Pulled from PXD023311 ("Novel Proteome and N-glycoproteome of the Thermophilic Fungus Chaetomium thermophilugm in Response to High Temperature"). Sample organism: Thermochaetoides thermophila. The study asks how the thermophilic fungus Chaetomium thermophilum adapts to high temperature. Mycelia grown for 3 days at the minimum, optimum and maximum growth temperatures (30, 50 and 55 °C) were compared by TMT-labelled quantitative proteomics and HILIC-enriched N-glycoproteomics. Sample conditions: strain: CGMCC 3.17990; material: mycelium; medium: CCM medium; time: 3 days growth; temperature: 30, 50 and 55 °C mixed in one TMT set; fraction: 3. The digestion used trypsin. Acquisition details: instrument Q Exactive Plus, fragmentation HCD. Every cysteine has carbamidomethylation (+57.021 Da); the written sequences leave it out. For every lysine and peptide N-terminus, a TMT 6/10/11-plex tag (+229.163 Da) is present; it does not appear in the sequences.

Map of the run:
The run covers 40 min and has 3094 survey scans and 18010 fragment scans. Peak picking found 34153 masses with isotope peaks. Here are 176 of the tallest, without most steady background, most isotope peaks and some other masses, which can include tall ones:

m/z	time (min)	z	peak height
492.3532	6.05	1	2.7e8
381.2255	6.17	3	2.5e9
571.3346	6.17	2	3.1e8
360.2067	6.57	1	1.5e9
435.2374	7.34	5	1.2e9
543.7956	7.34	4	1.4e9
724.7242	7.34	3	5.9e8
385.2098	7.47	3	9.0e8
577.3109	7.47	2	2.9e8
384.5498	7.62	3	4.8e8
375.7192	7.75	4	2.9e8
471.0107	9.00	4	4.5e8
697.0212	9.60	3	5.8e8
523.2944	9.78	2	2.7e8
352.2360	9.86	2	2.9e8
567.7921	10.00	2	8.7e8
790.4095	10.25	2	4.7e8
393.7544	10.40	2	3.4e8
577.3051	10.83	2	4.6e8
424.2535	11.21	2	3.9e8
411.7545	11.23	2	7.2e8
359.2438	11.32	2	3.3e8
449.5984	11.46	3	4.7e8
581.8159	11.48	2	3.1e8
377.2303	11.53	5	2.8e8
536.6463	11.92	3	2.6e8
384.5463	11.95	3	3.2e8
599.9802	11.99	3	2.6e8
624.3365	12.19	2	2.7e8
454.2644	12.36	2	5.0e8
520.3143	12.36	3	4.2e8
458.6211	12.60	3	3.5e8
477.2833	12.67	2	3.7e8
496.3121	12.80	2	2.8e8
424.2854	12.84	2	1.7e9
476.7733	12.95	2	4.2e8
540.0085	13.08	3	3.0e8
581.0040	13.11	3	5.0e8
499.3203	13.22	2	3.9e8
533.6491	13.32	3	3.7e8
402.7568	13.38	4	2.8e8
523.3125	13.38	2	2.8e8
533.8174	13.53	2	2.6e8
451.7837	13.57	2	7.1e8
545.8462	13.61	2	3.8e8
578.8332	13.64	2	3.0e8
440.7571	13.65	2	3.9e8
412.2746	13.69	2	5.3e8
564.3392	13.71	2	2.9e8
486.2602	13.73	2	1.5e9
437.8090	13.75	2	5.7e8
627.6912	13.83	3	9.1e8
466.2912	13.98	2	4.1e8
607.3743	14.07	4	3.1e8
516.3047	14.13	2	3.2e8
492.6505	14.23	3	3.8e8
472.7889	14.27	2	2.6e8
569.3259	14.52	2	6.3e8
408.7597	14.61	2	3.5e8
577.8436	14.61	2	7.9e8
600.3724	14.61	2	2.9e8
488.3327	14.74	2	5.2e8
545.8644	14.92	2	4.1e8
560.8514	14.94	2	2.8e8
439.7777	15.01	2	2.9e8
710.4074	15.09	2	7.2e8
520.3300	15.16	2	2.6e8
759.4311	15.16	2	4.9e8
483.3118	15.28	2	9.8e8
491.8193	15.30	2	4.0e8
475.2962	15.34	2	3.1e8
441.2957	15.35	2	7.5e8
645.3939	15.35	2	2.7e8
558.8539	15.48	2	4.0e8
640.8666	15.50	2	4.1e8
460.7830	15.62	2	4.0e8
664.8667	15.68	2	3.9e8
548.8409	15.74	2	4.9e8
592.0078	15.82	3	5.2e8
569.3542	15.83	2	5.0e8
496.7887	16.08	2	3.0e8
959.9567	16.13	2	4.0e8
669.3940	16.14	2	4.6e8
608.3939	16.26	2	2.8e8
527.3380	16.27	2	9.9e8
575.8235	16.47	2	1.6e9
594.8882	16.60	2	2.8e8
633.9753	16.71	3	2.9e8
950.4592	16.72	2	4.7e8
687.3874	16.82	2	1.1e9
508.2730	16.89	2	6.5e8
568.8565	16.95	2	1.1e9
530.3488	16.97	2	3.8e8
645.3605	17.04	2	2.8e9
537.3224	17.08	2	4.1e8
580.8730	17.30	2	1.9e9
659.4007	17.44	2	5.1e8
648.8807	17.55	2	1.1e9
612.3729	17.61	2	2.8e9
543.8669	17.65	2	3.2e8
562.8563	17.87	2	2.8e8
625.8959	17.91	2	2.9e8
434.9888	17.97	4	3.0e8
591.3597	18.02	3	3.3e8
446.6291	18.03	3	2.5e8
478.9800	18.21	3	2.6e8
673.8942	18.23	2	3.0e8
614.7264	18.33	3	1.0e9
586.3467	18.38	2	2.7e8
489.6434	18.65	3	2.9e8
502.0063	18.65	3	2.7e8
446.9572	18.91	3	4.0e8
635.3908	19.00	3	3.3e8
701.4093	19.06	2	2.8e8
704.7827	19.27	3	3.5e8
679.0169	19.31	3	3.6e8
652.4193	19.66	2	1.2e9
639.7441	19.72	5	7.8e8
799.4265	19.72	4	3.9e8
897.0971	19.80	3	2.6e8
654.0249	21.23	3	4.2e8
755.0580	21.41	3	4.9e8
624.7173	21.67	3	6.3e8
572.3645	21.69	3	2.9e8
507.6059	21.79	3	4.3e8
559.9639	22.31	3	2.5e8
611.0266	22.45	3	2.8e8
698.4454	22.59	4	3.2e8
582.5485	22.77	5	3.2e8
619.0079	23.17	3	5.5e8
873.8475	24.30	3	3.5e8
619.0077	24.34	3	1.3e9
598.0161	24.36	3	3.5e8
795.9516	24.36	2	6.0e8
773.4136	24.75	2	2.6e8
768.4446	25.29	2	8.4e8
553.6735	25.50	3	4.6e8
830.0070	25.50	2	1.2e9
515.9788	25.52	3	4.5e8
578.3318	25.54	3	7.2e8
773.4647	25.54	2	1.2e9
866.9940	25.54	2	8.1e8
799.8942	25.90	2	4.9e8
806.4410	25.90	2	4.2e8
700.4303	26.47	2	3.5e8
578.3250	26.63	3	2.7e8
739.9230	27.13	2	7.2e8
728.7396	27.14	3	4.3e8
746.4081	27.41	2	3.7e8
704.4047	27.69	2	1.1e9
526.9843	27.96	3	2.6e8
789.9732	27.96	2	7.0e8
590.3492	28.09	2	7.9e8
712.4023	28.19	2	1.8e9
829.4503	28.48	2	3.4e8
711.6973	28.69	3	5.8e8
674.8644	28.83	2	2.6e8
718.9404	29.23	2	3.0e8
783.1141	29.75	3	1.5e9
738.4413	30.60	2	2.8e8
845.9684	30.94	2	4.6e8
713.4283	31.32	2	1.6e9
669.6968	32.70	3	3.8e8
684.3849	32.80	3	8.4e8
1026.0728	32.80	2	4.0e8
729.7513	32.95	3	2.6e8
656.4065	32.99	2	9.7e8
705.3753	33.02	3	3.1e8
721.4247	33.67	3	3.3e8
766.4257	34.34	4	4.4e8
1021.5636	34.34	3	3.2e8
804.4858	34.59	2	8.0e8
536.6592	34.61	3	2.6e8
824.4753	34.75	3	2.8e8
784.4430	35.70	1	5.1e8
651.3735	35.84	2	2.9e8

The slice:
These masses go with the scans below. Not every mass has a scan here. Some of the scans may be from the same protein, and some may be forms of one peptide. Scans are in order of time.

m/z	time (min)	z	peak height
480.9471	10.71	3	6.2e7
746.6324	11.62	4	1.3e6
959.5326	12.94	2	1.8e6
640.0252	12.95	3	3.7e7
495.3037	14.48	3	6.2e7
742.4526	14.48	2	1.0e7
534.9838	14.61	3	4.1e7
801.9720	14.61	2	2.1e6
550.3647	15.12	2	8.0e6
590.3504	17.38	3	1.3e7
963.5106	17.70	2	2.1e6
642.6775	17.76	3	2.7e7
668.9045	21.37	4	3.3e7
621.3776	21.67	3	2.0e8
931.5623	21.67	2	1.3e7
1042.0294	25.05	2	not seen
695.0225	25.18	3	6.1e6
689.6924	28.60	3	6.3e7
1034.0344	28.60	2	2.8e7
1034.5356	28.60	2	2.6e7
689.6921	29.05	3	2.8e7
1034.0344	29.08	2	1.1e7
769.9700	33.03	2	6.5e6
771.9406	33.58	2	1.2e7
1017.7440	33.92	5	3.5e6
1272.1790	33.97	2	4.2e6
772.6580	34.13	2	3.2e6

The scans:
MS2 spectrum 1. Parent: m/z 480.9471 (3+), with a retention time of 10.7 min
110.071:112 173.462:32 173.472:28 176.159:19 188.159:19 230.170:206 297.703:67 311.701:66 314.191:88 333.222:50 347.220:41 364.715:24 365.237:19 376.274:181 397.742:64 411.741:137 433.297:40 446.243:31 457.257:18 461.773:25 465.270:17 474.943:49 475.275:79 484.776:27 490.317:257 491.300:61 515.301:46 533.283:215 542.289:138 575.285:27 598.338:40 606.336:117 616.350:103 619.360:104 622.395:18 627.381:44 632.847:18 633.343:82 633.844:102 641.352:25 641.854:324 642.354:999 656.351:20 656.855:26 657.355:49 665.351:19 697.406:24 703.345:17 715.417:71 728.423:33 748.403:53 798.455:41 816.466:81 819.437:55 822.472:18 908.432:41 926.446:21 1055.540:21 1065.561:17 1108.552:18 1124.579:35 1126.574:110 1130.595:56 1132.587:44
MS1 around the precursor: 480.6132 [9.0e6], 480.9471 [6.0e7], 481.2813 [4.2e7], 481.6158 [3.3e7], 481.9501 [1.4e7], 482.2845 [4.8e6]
Assignment: unassigned
Seems to contain ions of: DVATVTHGGK (3+, m/z 481.62): y1 376.27, y2 433.30, y3 490.32, b3 515.30, b4 616.35, y4 627.38, b5 715.42, y5 728.42, b6 816.47

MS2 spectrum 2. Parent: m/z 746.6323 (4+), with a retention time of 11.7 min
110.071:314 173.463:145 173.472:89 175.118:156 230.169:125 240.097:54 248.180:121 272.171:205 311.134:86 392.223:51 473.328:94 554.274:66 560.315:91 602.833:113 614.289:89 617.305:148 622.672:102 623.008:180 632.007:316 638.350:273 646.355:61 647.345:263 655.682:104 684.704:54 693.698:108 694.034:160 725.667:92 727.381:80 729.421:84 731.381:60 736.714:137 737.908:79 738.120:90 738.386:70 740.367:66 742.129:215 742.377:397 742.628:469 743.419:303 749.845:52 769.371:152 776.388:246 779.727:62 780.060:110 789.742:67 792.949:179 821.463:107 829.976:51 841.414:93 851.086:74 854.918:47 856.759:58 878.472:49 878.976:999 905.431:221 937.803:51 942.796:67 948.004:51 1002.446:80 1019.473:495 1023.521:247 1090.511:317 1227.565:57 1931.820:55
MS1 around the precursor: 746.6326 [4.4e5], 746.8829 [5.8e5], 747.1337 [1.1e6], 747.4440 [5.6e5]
Assignment: NGTDTEKAPIVGDHANEESGSVAAR (high, 99%)
Assignments:
y1 175.12
y6 560.32
y7 647.35
y8 776.39
y9 905.43
y10 1019.47
y11 1090.51
y12 1227.57
y12++ 614.29
y15++ 749.85
y17++ 854.92
y21+++ 789.74
b4 617.31
b7++ 602.83
b8++ 638.35
b10++ 743.42
b11++ 792.95
b12++ 821.46
b13++ 878.98
b14+++ 632.01
b15+++ 655.68
b16+++ 693.70
b17+++ 736.71
b18+++ 779.73
b21+++ 856.76
y10-NH3 1002.45
p-H2O++++ 742.13
p-NH3++++ 742.38
Imm-H 110.07
whole tag 230.17
b16+++ 13C 694.03
p-NH3++++ 13C 742.63
b18+++ 13C 780.06

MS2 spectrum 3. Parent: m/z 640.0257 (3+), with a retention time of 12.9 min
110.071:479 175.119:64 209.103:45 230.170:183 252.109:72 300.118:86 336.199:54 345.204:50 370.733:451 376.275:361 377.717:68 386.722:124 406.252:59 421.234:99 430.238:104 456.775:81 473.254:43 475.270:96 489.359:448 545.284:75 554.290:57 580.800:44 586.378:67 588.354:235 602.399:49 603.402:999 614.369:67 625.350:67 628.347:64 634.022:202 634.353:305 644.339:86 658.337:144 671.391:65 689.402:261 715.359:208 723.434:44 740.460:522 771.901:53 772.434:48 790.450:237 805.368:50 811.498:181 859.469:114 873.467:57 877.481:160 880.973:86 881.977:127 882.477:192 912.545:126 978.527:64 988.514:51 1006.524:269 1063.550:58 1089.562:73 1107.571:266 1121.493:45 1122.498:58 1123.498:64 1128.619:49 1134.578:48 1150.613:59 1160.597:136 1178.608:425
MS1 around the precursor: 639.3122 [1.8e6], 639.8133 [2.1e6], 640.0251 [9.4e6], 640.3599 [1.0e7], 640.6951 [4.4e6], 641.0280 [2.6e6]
Assignment: SGTLTTSETAHNLK (high, 99%)
Assignments:
y1 376.28
y2 489.36
y3 603.40
y4 740.46
y4++ 370.73
y5 811.50
y5++ 406.25
y6 912.55
y6++ 456.78
y8 1128.62
b3 475.27
b4 588.35
b5 689.40
b6 790.45
b7 877.48
b8 1006.52
b9 1107.57
b10 1178.61
b11++ 658.34
b12++ 715.36
b13++ 771.90
y3-NH3 586.38
y4-NH3 723.43
b5-H2O 671.39
b6-H2O 772.43
b7-H2O 859.47
b8-H2O 988.51
b9-H2O 1089.56
b10-H2O 1160.60
a8 978.53
a10 1150.61
p-H2O+++ 634.02
p-NH3+++ 634.35
internal-AH 209.10
internal-HN 252.11
Imm-H 110.07
whole tag 230.17

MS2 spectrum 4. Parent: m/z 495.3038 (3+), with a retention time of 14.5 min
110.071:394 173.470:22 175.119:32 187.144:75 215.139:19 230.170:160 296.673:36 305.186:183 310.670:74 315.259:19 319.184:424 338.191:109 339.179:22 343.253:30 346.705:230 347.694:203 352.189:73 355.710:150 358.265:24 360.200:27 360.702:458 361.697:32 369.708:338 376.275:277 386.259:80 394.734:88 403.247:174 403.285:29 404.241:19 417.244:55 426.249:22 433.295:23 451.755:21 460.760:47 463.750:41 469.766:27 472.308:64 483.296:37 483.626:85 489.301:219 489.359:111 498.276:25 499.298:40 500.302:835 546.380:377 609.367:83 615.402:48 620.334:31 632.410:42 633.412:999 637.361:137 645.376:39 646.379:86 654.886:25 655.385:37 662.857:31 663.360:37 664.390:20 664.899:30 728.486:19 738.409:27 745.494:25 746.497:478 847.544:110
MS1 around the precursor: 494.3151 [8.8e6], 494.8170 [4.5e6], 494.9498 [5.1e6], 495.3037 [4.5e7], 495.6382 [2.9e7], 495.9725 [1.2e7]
Assignment: GVNHTLSGLK (high, 99%)
Assignments:
y1 376.28
y2 489.36
y3 546.38
y4 633.41
y5 746.50
y6 847.54
b2 386.26
b3 500.30
b4 637.36
b4++ 319.18
b5 738.41
b5++ 369.71
b6++ 426.25
b7++ 469.77
b8++ 498.28
y4-H2O 615.40
y5-H2O 728.49
b4-NH3 620.33
b4-NH3++ 310.67
b5-H2O++ 360.70
b6-H2O++ 417.24
b7-H2O++ 460.76
a2 358.27
a3 472.31
a4 609.37
p-H2O+++ 489.30
internal-TL-CO 187.14
internal-TL 215.14
Imm-H 110.07
whole tag 230.17

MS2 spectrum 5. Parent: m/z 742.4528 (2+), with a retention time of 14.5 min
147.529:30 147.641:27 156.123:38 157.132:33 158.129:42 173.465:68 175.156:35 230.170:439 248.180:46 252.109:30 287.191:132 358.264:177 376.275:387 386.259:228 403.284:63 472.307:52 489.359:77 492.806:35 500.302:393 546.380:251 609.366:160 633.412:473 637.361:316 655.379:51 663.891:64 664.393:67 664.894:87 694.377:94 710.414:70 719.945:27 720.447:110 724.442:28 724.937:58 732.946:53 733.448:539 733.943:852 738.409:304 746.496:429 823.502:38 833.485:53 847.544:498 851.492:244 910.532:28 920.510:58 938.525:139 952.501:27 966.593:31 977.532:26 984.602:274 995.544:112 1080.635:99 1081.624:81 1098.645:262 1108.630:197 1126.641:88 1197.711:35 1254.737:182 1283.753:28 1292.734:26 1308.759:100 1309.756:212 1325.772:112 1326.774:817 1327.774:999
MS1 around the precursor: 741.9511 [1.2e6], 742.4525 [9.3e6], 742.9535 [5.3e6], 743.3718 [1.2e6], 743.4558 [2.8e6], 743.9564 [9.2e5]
Same neutral mass as scan 4, at another charge and at about the same time. Recurring here: that scan's b4, b5, y1, y2, y3, y4, y5 and y6.
Assignment: GVNHTLSGLK (high, 99%)
Assignments:
y1 376.28
y2 489.36
y3 546.38
y4 633.41
y5 746.50
y6 847.54
y7 984.60
y7++ 492.81
y8 1098.65
y9 1197.71
b1 287.19
b2 386.26
b3 500.30
b4 637.36
b5 738.41
b6 851.49
b7 938.53
b8 995.54
b9 1108.63
y7-H2O 966.59
y8-H2O 1080.64
y8-NH3 1081.62
b6-H2O 833.49
b7-H2O 920.51
b8-H2O 977.53
a2 358.26
a3 472.31
a4 609.37
a5 710.41
a6 823.50
a7 910.53
p-H2O++ 733.45
p-NH3++ 733.94
internal-NH 252.11
whole tag 230.17

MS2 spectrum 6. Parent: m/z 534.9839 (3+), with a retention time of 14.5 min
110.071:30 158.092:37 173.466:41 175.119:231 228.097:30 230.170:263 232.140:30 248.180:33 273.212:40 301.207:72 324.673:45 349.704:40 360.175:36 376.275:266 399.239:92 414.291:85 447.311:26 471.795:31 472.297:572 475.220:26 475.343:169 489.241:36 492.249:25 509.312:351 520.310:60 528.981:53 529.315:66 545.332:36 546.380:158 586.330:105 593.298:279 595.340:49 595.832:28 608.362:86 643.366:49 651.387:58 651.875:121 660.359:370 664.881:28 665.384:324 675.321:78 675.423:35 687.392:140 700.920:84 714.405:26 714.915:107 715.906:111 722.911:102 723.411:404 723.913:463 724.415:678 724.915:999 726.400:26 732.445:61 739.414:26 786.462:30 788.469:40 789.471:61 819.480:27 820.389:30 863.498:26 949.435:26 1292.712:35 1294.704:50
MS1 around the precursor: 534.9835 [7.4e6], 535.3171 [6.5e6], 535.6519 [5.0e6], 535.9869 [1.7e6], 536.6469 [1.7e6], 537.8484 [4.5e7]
Assignment: ALMDKPTNVR (high, 99%)
Assignments:
y1 175.12
y5 586.33
y6++ 472.30
y9++ 651.88
b1 301.21
b2 414.29
b3 545.33
b4 660.36
b5++ 509.31
b7++ 608.36
b8++ 665.38
b9++ 714.92
y1-NH3 158.09
y9-NH3++ 643.37
a1 273.21
p-H2O+++ 528.98
whole tag 230.17
p-H2O+++ 13C 529.32

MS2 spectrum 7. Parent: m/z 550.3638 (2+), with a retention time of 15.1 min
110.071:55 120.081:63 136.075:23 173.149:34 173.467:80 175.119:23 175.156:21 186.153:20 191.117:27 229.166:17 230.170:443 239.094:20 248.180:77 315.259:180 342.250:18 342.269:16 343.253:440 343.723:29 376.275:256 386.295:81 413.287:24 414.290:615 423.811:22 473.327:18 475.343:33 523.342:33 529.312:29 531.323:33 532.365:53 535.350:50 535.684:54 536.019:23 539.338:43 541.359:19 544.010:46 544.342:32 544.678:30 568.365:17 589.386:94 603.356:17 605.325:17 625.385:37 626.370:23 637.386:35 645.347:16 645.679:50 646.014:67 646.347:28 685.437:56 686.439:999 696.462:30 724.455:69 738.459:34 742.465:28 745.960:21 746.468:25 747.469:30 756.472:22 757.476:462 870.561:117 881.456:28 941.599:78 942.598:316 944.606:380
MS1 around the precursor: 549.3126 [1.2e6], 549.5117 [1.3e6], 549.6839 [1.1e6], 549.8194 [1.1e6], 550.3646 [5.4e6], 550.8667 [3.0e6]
Assignment: LAPGGVK (high, 99%)
Assignments:
y1 376.28
y2 475.34
y3 532.37
y4 589.39
y5 686.44
y5++ 343.72
y6 757.48
b1 343.25
b2 414.29
b4 568.37
b5 625.39
b6 724.46
a1 315.26
a2 386.30
a6 696.46
p-H2O++ 541.36
whole tag 230.17

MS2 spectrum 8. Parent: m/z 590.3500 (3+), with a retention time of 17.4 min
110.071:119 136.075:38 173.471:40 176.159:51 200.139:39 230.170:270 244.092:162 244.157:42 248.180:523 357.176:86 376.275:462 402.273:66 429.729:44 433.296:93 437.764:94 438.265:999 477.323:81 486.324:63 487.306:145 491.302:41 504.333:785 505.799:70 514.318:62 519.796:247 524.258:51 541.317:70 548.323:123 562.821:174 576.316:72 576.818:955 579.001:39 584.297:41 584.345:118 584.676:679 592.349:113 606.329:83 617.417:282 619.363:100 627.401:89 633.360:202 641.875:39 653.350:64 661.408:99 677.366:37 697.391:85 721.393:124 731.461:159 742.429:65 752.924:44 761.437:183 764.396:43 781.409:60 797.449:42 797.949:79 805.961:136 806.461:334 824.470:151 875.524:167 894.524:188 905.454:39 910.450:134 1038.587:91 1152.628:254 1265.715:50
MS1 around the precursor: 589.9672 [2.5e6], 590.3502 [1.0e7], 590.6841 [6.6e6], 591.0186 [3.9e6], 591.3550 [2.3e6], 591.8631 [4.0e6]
Assignment: none found

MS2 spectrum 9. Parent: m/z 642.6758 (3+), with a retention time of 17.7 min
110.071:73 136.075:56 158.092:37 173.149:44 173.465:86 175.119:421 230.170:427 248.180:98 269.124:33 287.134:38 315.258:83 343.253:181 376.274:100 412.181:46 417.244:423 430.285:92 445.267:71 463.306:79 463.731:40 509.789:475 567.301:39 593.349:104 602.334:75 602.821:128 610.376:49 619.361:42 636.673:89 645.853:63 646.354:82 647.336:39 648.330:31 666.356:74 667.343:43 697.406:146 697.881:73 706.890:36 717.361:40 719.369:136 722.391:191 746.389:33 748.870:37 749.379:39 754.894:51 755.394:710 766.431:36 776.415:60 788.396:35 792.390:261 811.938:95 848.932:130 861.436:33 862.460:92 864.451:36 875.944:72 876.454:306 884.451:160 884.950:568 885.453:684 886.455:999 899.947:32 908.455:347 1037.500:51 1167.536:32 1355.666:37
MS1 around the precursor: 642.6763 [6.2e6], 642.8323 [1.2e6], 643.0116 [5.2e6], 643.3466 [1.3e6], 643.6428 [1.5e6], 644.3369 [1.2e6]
Assignment: LSYEADEKDLER (high, 99%)
Assignments:
y1 175.12
y3 417.24
y5++ 445.27
y6++ 509.79
y7++ 567.30
y8++ 602.82
y9++ 667.34
y10++ 748.87
y11++ 792.39
b1 343.25
b2 430.29
b3 593.35
b4 722.39
b6 908.46
b7 1037.50
b8++ 697.88
b9++ 755.39
b10++ 811.94
b11++ 876.45
y1-NH3 158.09
y2-NH3 287.13
b9-H2O++ 746.39
a1 315.26
p-H2O+++ 636.67
internal-DEK 602.33
internal-DEKD 717.36
Imm-Y 136.08
whole tag 230.17
y10++ 13C 749.38

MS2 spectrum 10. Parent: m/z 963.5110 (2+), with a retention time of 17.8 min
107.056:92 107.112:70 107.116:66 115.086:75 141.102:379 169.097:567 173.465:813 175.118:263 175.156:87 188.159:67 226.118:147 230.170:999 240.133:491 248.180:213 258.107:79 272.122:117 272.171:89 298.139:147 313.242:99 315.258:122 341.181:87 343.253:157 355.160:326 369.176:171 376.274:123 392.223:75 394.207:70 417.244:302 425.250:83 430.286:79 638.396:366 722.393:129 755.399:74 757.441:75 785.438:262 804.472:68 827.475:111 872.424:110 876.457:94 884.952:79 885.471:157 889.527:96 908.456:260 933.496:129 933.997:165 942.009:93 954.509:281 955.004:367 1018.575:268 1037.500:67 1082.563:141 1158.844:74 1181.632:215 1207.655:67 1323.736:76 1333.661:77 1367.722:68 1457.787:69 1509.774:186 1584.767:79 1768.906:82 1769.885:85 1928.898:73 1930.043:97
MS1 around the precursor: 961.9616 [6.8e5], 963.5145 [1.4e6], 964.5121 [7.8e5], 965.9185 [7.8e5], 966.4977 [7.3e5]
The same neutral mass as scan 9, in a different charge state and at about the same time. Recurring here: that scan's b2, b4, b6, b7, b9++, b11++, y1 and y3.
Assignment: LSYEADEKDLER (high, 99%)
Assignments:
y1 175.12
y3 417.24
y5 889.53
y6 1018.58
y9 1333.66
b1 343.25
b2 430.29
b4 722.39
b6 908.46
b7 1037.50
b9 1509.77
b9++ 755.40
b11++ 876.46
a1 315.26
p-H2O++ 954.51
p-NH3++ 955.00
whole tag 230.17

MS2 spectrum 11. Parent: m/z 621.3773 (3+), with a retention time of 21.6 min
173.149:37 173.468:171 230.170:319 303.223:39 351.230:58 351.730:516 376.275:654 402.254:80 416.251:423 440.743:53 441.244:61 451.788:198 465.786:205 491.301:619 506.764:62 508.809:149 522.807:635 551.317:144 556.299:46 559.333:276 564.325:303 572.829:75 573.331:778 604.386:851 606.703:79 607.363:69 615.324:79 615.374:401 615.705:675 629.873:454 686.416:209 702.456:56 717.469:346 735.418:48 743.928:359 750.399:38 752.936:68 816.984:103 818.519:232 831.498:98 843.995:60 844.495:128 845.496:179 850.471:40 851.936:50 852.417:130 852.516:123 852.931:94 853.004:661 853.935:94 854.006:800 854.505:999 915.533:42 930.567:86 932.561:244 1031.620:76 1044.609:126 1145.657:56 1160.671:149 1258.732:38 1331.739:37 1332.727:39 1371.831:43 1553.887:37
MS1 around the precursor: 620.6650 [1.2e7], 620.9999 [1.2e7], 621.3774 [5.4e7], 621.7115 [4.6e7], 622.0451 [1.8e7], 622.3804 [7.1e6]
Assignment: KDEVNTLLDK (high, 99%)
Assignments:
y1 376.28
y2 491.30
y3 604.39
y4 717.47
y5 818.52
y6 932.56
y7 1031.62
y8 1160.67
b2 702.46
b2++ 351.73
b3 831.50
b3++ 416.25
b4 930.57
b4++ 465.79
b5 1044.61
b5++ 522.81
b6 1145.66
b6++ 573.33
b7 1258.73
b7++ 629.87
b8 1371.83
b8++ 686.42
b9++ 743.93
y6-NH3 915.53
b6-H2O++ 564.33
b9-NH3++ 735.42
p-H2O+++ 615.37
p-NH3+++ 615.71
whole tag 230.17

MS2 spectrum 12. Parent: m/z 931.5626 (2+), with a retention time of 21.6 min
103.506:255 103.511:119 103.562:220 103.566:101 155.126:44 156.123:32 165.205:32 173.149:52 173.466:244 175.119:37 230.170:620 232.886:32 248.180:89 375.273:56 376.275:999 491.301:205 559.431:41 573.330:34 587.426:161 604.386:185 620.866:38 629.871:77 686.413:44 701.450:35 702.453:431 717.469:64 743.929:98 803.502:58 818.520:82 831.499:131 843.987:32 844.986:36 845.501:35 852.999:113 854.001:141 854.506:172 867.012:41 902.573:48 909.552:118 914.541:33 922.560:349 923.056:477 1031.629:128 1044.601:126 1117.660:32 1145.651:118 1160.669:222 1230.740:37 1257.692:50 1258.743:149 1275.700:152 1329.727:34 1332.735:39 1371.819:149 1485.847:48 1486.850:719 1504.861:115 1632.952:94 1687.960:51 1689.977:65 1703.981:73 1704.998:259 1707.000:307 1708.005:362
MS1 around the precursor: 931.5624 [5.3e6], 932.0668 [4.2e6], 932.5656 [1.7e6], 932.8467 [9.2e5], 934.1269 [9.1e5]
Same neutral mass as scan 11, at another charge and at about the same time. Shared peaks include scan 11's b9++, y1, y2, y3, y4, y5, y7 and y8.
Assignment: KDEVNTLLDK (high, 99%)
Assignments:
y1 376.28
y2 491.30
y3 604.39
y4 717.47
y5 818.52
y7 1031.63
y8 1160.67
y9 1275.70
b1 587.43
b2 702.45
b3 831.50
b5 1044.60
b6 1145.65
b6++ 573.33
b7 1258.74
b7++ 629.87
b8 1371.82
b8++ 686.41
b9 1486.85
b9++ 743.93
y6-H2O 914.54
y9-H2O 1257.69
b7-H2O++ 620.87
a1 559.43
a3 803.50
a6 1117.66
a7 1230.74
p-H2O++ 922.56
p-NH3++ 923.06
whole tag 230.17

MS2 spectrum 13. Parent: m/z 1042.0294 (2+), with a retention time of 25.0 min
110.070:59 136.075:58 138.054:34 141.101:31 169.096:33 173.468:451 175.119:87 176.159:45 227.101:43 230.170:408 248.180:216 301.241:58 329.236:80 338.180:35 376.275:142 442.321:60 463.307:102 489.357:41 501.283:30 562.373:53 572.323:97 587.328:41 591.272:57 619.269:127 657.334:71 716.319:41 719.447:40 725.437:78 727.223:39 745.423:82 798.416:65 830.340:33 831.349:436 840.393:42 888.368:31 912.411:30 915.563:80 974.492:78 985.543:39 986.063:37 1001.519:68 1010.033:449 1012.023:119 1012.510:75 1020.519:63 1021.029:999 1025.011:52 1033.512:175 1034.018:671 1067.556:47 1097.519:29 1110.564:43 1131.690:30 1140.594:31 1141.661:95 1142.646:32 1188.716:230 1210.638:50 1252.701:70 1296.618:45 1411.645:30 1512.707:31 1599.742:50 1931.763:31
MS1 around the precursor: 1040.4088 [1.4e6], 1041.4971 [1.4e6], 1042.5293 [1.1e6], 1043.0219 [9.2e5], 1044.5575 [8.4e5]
Assignment: DCNPN(deam)GPLM(ox)LYVSK (high, 99%)
Assignments:
y1 376.28
y2 463.31
y3 562.37
y4 725.44
y9 1252.70
b3 619.27
b4 716.32
b5 831.35
b6 888.37
y8-CH4SO 1131.69
y9-CH4SO 1188.72
a3 591.27
p-CH4SO++ 1010.03
p-NH3++ 1033.51
Imm-Y 136.08
whole tag 230.17

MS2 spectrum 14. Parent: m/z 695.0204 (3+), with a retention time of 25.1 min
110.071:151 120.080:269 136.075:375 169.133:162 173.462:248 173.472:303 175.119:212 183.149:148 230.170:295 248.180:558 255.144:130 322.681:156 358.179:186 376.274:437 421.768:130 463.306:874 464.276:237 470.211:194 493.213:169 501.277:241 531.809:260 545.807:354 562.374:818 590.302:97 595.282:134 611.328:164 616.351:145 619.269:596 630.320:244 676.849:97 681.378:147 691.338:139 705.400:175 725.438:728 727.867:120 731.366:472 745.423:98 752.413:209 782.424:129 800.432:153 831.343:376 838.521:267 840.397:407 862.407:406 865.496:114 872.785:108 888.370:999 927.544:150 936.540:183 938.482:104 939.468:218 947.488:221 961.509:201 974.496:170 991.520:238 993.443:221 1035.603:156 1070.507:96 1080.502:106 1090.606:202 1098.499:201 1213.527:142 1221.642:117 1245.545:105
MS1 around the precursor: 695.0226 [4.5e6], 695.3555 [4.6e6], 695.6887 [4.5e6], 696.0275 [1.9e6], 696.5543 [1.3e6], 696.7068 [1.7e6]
The same neutral mass as scan 13, at another charge and at about the same time. Recurring here: that scan's b3, b5, b6, y1, y2, y3 and y4.
Assignment: DCNPN(deam)GPLM(ox)LYVSK (high, 98%)
Assignments:
y1 376.27
y2 463.31
y3 562.37
y4 725.44
y5 838.52
b3 619.27
b5 831.34
b6 888.37
b8 1098.50
b9 1245.55
b8-H2O 1080.50
a8 1070.51
internal-PLM(ox) 358.18
Imm-Y 136.08
whole tag 230.17

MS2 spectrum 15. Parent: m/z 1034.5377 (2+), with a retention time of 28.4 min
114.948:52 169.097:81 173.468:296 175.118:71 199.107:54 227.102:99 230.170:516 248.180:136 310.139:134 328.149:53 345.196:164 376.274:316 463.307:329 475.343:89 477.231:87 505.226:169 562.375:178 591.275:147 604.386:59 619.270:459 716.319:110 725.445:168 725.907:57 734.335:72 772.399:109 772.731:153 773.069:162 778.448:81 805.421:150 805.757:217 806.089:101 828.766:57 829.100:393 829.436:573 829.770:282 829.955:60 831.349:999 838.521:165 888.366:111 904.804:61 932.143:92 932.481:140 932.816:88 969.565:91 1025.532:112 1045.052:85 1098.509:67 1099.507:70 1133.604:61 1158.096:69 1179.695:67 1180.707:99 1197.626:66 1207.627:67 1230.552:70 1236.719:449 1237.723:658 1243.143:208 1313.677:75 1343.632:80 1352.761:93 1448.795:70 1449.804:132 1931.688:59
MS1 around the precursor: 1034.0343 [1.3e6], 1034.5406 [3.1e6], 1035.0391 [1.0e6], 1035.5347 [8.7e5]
Assignment: DCNPN(deam)GPLMLYVSK via the M+1 peak (fairly high, 90%)
Assignments:
y1 376.27
y2 463.31
y3 562.38
y5 838.52
y6 969.57
y8 1179.70
y9 1236.72
y11 1448.80
b1 345.20
b2 505.23
b3 619.27
b4 716.32
b5 831.35
b6 888.37
b8 1098.51
a2 477.23
a3 591.28
whole tag 230.17
b8 13C 1099.51
y8 13C 1180.71
y9 13C 1237.72
y11 13C 1449.80

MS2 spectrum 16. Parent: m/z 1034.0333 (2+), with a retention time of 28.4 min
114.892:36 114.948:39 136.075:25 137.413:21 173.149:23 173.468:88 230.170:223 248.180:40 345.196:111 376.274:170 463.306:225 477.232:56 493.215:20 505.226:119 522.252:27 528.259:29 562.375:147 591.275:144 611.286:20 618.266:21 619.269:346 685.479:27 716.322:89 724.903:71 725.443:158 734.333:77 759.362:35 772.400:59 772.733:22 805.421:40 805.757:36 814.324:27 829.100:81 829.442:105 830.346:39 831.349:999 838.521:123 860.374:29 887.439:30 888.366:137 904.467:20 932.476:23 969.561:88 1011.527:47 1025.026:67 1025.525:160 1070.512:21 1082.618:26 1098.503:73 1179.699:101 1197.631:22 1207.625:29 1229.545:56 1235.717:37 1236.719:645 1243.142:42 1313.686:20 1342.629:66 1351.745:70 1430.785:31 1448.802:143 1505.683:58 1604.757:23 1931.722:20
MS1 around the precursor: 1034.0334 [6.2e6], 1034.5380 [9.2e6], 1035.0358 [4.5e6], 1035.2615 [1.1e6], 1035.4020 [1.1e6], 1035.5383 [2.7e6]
Relative to scan 14, the neutral mass is about 15.99 Da lighter. The peaks in common include that scan's b5, b6, b8, y1, y2, y3, y4 and y5. Shifted by that mass: scan 14's b9 to 1229.55.
Assignment: DCNPN(deam)GPLMLYVSK (high, 99%)
Assignments:
y1 376.27
y2 463.31
y3 562.38
y4 725.44
y5 838.52
y6 969.56
y8 1179.70
y9 1236.72
y10 1351.75
y11 1448.80
y11++ 724.90
b1 345.20
b2 505.23
b3 619.27
b4 716.32
b5 831.35
b6 888.37
b8 1098.50
b9 1229.55
b10 1342.63
b11 1505.68
b12 1604.76
y11-H2O 1430.79
b5-NH3 814.32
a2 477.23
a3 591.28
a6 860.37
a8 1070.51
p-H2O++ 1025.03
p-NH3++ 1025.53
internal-PN(deam)GPLM 611.29
Imm-Y 136.08
whole tag 230.17

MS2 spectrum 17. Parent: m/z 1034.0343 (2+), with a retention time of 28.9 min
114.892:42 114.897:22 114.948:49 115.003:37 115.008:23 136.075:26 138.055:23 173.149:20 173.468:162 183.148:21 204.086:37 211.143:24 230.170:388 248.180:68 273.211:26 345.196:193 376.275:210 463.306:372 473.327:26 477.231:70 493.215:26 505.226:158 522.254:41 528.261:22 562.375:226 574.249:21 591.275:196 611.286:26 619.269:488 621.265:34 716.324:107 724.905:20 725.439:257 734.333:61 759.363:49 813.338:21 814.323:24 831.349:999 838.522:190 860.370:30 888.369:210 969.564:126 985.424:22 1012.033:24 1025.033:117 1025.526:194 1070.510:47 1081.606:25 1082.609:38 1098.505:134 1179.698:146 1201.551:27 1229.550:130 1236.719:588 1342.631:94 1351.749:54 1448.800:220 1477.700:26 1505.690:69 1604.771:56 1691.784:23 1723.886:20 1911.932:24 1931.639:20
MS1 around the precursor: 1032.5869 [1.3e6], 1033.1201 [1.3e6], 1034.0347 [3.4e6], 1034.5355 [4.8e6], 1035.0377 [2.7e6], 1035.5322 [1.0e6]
The same precursor as scan 16. The peaks in common include scan 16's y4, y5, y6, y8, y9, y10, y11 and y11++.
Assignment: DCNPN(deam)GPLMLYVSK (high, 99%)
Assignments:
y1 376.28
y2 463.31
y3 562.38
y4 725.44
y5 838.52
y6 969.56
y8 1179.70
y9 1236.72
y10 1351.75
y11 1448.80
y11++ 724.91
b1 345.20
b2 505.23
b3 619.27
b4 716.32
b5 831.35
b6 888.37
b7 985.42
b8 1098.51
b9 1229.55
b10 1342.63
b11 1505.69
b12 1604.77
b13 1691.78
b5-H2O 813.34
b5-NH3 814.32
a2 477.23
a3 591.28
a6 860.37
a8 1070.51
a9 1201.55
a11 1477.70
p-H2O++ 1025.03
p-NH3++ 1025.53
internal-PL-CO 183.15
internal-PL 211.14
internal-PN(deam)GPLM 611.29
Imm-Y 136.08
whole tag 230.17

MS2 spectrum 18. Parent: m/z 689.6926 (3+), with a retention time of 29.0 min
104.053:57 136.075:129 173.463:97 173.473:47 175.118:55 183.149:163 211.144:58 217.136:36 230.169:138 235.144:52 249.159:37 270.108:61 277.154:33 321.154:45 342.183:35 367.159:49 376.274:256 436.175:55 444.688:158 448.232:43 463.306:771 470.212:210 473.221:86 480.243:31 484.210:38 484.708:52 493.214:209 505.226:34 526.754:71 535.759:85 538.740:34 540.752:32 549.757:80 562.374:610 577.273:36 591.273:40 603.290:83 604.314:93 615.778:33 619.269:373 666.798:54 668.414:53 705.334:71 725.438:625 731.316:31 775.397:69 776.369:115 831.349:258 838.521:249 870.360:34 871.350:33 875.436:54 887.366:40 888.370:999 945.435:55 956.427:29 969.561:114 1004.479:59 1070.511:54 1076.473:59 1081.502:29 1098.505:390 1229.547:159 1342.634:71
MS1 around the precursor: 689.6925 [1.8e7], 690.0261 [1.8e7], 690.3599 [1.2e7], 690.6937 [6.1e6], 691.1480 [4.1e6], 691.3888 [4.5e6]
The same neutral mass as scan 17, at another charge and at about the same time. The peaks in common include scan 17's b9, b10, y1, y2, y3, y4, y5 and y6.
Assignment: DCNPN(deam)GPLMLYVSK (fairly high, 95%)
Assignments:
y1 376.27
y2 463.31
y3 562.37
y4 725.44
y5 838.52
y6 969.56
b2 505.23
b3 619.27
b5 831.35
b6 888.37
b8 1098.51
b9 1229.55
b10 1342.63
b6-H2O 870.36
b6-NH3 871.35
a3 591.27
a8 1070.51
internal-PL-CO 183.15
internal-PL 211.14
internal-LY-CO 249.16
internal-PN(deam)G 270.11
internal-LY 277.15
internal-PLM 342.18
internal-PN(deam)GP 367.16
internal-PN(deam)GPL 480.24
Imm-M 104.05
Imm-Y 136.08
whole tag 230.17

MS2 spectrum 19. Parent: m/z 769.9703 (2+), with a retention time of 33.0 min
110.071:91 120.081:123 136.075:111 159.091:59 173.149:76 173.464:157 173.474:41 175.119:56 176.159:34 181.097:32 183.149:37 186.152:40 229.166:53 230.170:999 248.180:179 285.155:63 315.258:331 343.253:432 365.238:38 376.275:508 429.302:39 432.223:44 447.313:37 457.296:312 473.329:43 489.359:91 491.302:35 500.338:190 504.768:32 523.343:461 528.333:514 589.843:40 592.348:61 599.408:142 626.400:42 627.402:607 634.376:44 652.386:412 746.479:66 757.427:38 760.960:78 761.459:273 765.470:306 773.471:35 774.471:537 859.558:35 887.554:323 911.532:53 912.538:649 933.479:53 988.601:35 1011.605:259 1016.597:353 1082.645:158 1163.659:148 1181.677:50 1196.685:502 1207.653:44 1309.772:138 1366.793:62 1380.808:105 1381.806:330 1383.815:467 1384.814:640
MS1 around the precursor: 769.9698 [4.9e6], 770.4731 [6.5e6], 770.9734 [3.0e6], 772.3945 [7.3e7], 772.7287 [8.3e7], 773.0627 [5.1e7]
Assignment: INAVFIEFK (high, 99%)
Assignments:
y1 376.28
y2 523.34
y3 652.39
y4 765.47
y5 912.54
y6 1011.61
y7 1082.65
y8 1196.69
b1 343.25
b2 457.30
b3 528.33
b4 627.40
b5 774.47
b6 887.55
b7 1016.60
b8 1163.66
y3-H2O 634.38
y8-H2O++ 589.84
a1 315.26
a2 429.30
a3 500.34
a4 599.41
a5 746.48
a6 859.56
a7 988.60
p-H2O++ 760.96
p-NH3++ 761.46
internal-NAV 285.16
internal-NAVF 432.22
Imm-F 120.08
whole tag 230.17

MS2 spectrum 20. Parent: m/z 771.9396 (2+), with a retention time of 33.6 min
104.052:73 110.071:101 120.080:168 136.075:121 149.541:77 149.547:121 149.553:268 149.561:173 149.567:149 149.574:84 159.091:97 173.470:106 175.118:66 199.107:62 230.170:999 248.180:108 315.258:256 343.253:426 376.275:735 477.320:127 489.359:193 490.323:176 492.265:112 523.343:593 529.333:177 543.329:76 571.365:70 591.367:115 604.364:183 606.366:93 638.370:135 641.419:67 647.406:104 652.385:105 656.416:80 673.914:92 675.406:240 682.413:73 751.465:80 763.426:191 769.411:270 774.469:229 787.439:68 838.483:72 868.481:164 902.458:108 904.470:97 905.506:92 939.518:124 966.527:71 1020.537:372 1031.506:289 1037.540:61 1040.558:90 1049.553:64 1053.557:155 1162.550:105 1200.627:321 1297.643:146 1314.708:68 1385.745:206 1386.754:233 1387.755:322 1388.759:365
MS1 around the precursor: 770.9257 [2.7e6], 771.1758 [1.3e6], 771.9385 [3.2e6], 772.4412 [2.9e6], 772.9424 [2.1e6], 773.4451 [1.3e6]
Assignment: IFNAVMN(deam)FK (high, 99%)
Assignments:
y1 376.28
y2 523.34
y3 638.37
y4 769.41
y5 868.48
y6 939.52
y7 1053.56
y8 1200.63
b1 343.25
b2 490.32
b3 604.36
b4 675.41
b5 774.47
b6 905.51
b7 1020.54
a1 315.26
a4 647.41
p-NH3++ 763.43
Imm-M 104.05
Imm-F 120.08
whole tag 230.17

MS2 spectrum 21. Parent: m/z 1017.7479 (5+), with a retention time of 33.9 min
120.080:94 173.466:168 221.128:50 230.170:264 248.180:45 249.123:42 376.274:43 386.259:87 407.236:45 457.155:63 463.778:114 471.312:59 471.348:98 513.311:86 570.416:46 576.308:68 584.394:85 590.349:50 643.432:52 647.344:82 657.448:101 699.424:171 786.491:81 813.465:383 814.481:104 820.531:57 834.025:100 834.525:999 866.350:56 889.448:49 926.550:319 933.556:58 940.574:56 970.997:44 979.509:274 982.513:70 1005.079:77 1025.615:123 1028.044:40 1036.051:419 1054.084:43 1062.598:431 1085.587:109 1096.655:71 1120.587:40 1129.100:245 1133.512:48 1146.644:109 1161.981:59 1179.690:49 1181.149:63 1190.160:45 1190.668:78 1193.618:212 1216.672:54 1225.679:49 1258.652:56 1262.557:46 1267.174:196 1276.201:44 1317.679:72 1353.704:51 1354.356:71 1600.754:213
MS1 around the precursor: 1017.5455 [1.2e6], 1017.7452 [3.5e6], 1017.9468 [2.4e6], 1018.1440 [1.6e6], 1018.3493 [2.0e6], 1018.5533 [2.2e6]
Assignment: QLLDNLVATIKPDEDPASATFESVLKPQIEDENQASLSNR via the M+1 peak (high, 99%)
Assignments:
y5 576.31
y6 647.34
y8 889.45
y10 1133.51
y11 1262.56
y14 1600.75
y15++ 979.51
y16++ 1036.05
y17++ 1085.59
y18++ 1129.10
y19++ 1193.62
y21++ 1317.68
y30+++ 1258.65
y33+++ 1353.70
b2 471.31
b3 584.39
b4 699.42
b5 813.47
b6 926.55
b7 1025.62
b8 1096.66
b11++ 834.53
b14++ 1005.08
b15++ 1062.60
b17++ 1146.64
b18++ 1190.16
b19++ 1225.68
b20++ 1276.20
b26+++ 1161.98
y15-NH3++ 971.00
y18-NH3++ 1120.59
b9-H2O 1179.69
b15-NH3++ 1054.08
b18-H2O++ 1181.15
b19-H2O++ 1216.67
internal-TF-CO 221.13
internal-TF 249.12
internal-PDED 457.16
internal-IK 471.35
internal-VLK 570.42
internal-ATIK 643.43
internal-SVLK 657.45
Imm-F 120.08
whole tag 230.17
b18++ 13C 1190.67

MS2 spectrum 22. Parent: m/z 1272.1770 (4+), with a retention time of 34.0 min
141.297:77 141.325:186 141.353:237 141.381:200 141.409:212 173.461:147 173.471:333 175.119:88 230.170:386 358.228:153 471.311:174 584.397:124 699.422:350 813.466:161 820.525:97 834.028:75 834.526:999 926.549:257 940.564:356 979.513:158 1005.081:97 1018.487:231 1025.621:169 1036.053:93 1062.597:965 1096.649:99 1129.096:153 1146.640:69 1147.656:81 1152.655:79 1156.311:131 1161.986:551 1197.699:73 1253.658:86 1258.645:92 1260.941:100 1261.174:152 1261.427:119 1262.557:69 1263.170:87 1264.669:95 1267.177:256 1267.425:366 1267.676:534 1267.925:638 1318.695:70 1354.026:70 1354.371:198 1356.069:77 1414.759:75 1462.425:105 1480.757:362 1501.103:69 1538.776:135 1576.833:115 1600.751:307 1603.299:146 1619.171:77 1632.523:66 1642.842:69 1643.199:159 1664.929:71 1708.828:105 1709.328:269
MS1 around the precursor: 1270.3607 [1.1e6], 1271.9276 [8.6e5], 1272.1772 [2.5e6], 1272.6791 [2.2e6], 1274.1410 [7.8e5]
Assignment: QLLDNLVATIKPDEDPASATFESVLKPQIEDENQASLSNR via the M+2 peak (high, 99%)
Assignments:
y1 175.12
y9 1018.49
y11 1262.56
y14 1600.75
y15++ 979.51
y16++ 1036.05
y18++ 1129.10
y25++ 1480.76
y29++ 1708.83
y30+++ 1258.65
y36+++ 1462.43
b1 358.23
b2 471.31
b3 584.40
b4 699.42
b5 813.47
b6 926.55
b7 1025.62
b8 1096.65
b9 1197.70
b11++ 834.53
b13++ 940.56
b14++ 1005.08
b15++ 1062.60
b17++ 1146.64
b26+++ 1161.99
b31+++ 1356.07
b20-NH3++ 1267.68
p-NH3++++ 1267.43
whole tag 230.17
y29++ 13C 1709.33

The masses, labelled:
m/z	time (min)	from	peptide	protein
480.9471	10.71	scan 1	no label	-
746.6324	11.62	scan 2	NGTDTEKAPIVGDHANEESGSVAAR	Putative phosphate metabolism protein (G0S887)
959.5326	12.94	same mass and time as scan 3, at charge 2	SGTLTTSETAHNLK	Elongation factor 2 (G0S5T7)
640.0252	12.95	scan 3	SGTLTTSETAHNLK	Elongation factor 2 (G0S5T7)
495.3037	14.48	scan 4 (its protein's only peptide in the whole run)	GVNHTLSGLK	Alternative oxidase (G0S4L5) (rests on one peptide)
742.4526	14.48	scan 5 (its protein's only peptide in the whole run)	GVNHTLSGLK	Alternative oxidase (G0S4L5) (rests on one peptide)
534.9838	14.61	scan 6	ALMDKPTNVR	Elongation factor 2 (G0S5T7)
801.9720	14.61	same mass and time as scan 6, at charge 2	ALMDKPTNVR	Elongation factor 2 (G0S5T7)
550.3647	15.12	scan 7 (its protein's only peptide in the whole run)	LAPGGVK	Metalloendopeptidase-like protein (G0S7K9) (rests on one peptide)
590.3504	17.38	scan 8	no label	-
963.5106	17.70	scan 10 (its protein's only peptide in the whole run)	LSYEADEKDLER	U1 small nuclear ribonucleoprotein 70 kDa-like protein (G0S615) (rests on one peptide)
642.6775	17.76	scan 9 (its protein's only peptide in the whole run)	LSYEADEKDLER	U1 small nuclear ribonucleoprotein 70 kDa-like protein (G0S615) (rests on one peptide)
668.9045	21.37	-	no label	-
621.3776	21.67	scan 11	KDEVNTLLDK	Elongation factor 2 (G0S5T7)
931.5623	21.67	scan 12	KDEVNTLLDK	Elongation factor 2 (G0S5T7)
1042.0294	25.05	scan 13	DCNPN(deam)GPLM(ox)LYVSK	Elongation factor 2 (G0S5T7)
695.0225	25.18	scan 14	DCNPN(deam)GPLM(ox)LYVSK	Elongation factor 2 (G0S5T7)
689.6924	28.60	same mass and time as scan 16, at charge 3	DCNPN(deam)GPLMLYVSK	Elongation factor 2 (G0S5T7)
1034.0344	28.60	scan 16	DCNPN(deam)GPLMLYVSK	Elongation factor 2 (G0S5T7)
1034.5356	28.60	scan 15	DCNPN(deam)GPLMLYVSK via the M+1 peak	Elongation factor 2 (G0S5T7)
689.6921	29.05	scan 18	DCNPN(deam)GPLMLYVSK	Elongation factor 2 (G0S5T7)
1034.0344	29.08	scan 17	DCNPN(deam)GPLMLYVSK	Elongation factor 2 (G0S5T7)
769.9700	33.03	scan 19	INAVFIEFK	Putative phosphate metabolism protein (G0S887)
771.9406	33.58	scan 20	IFNAVMN(deam)FK	Elongation factor 2 (G0S5T7)
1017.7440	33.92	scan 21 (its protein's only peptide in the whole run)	QLLDNLVATIKPDEDPASATFESVLKPQIEDENQASLSNR via the M+1 peak	Metalloendopeptidase-like protein (G0S7K9) (rests on one peptide)
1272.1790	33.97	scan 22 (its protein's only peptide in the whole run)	QLLDNLVATIKPDEDPASATFESVLKPQIEDENQASLSNR via the M+2 peak	Metalloendopeptidase-like protein (G0S7K9) (rests on one peptide)
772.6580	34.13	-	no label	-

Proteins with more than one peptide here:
- Scans 2 and 19: 2 peptides of Putative phosphate metabolism protein (CTHT_0037950, G0S887, Chaetomium thermophilum). These scans cover residues 262-286 and 340-348 of its 874 residues.
- Scans 3, 6, 11, 12, 13, 14, 15, 16, 17, 18 and 20: 5 peptides of Elongation factor 2 (CTHT_0033570, G0S5T7, Chaetomium thermophilum). These scans cover residues 11-20, 286-304, 373-386 and 468-481 of its 845 residues.
- Scans 7, 21 and 22: 2 peptides of Metalloendopeptidase-like protein (CTHT_0036690, G0S7K9, Chaetomium thermophilum). These scans cover residues 34-73 and 318-324 of its 722 residues.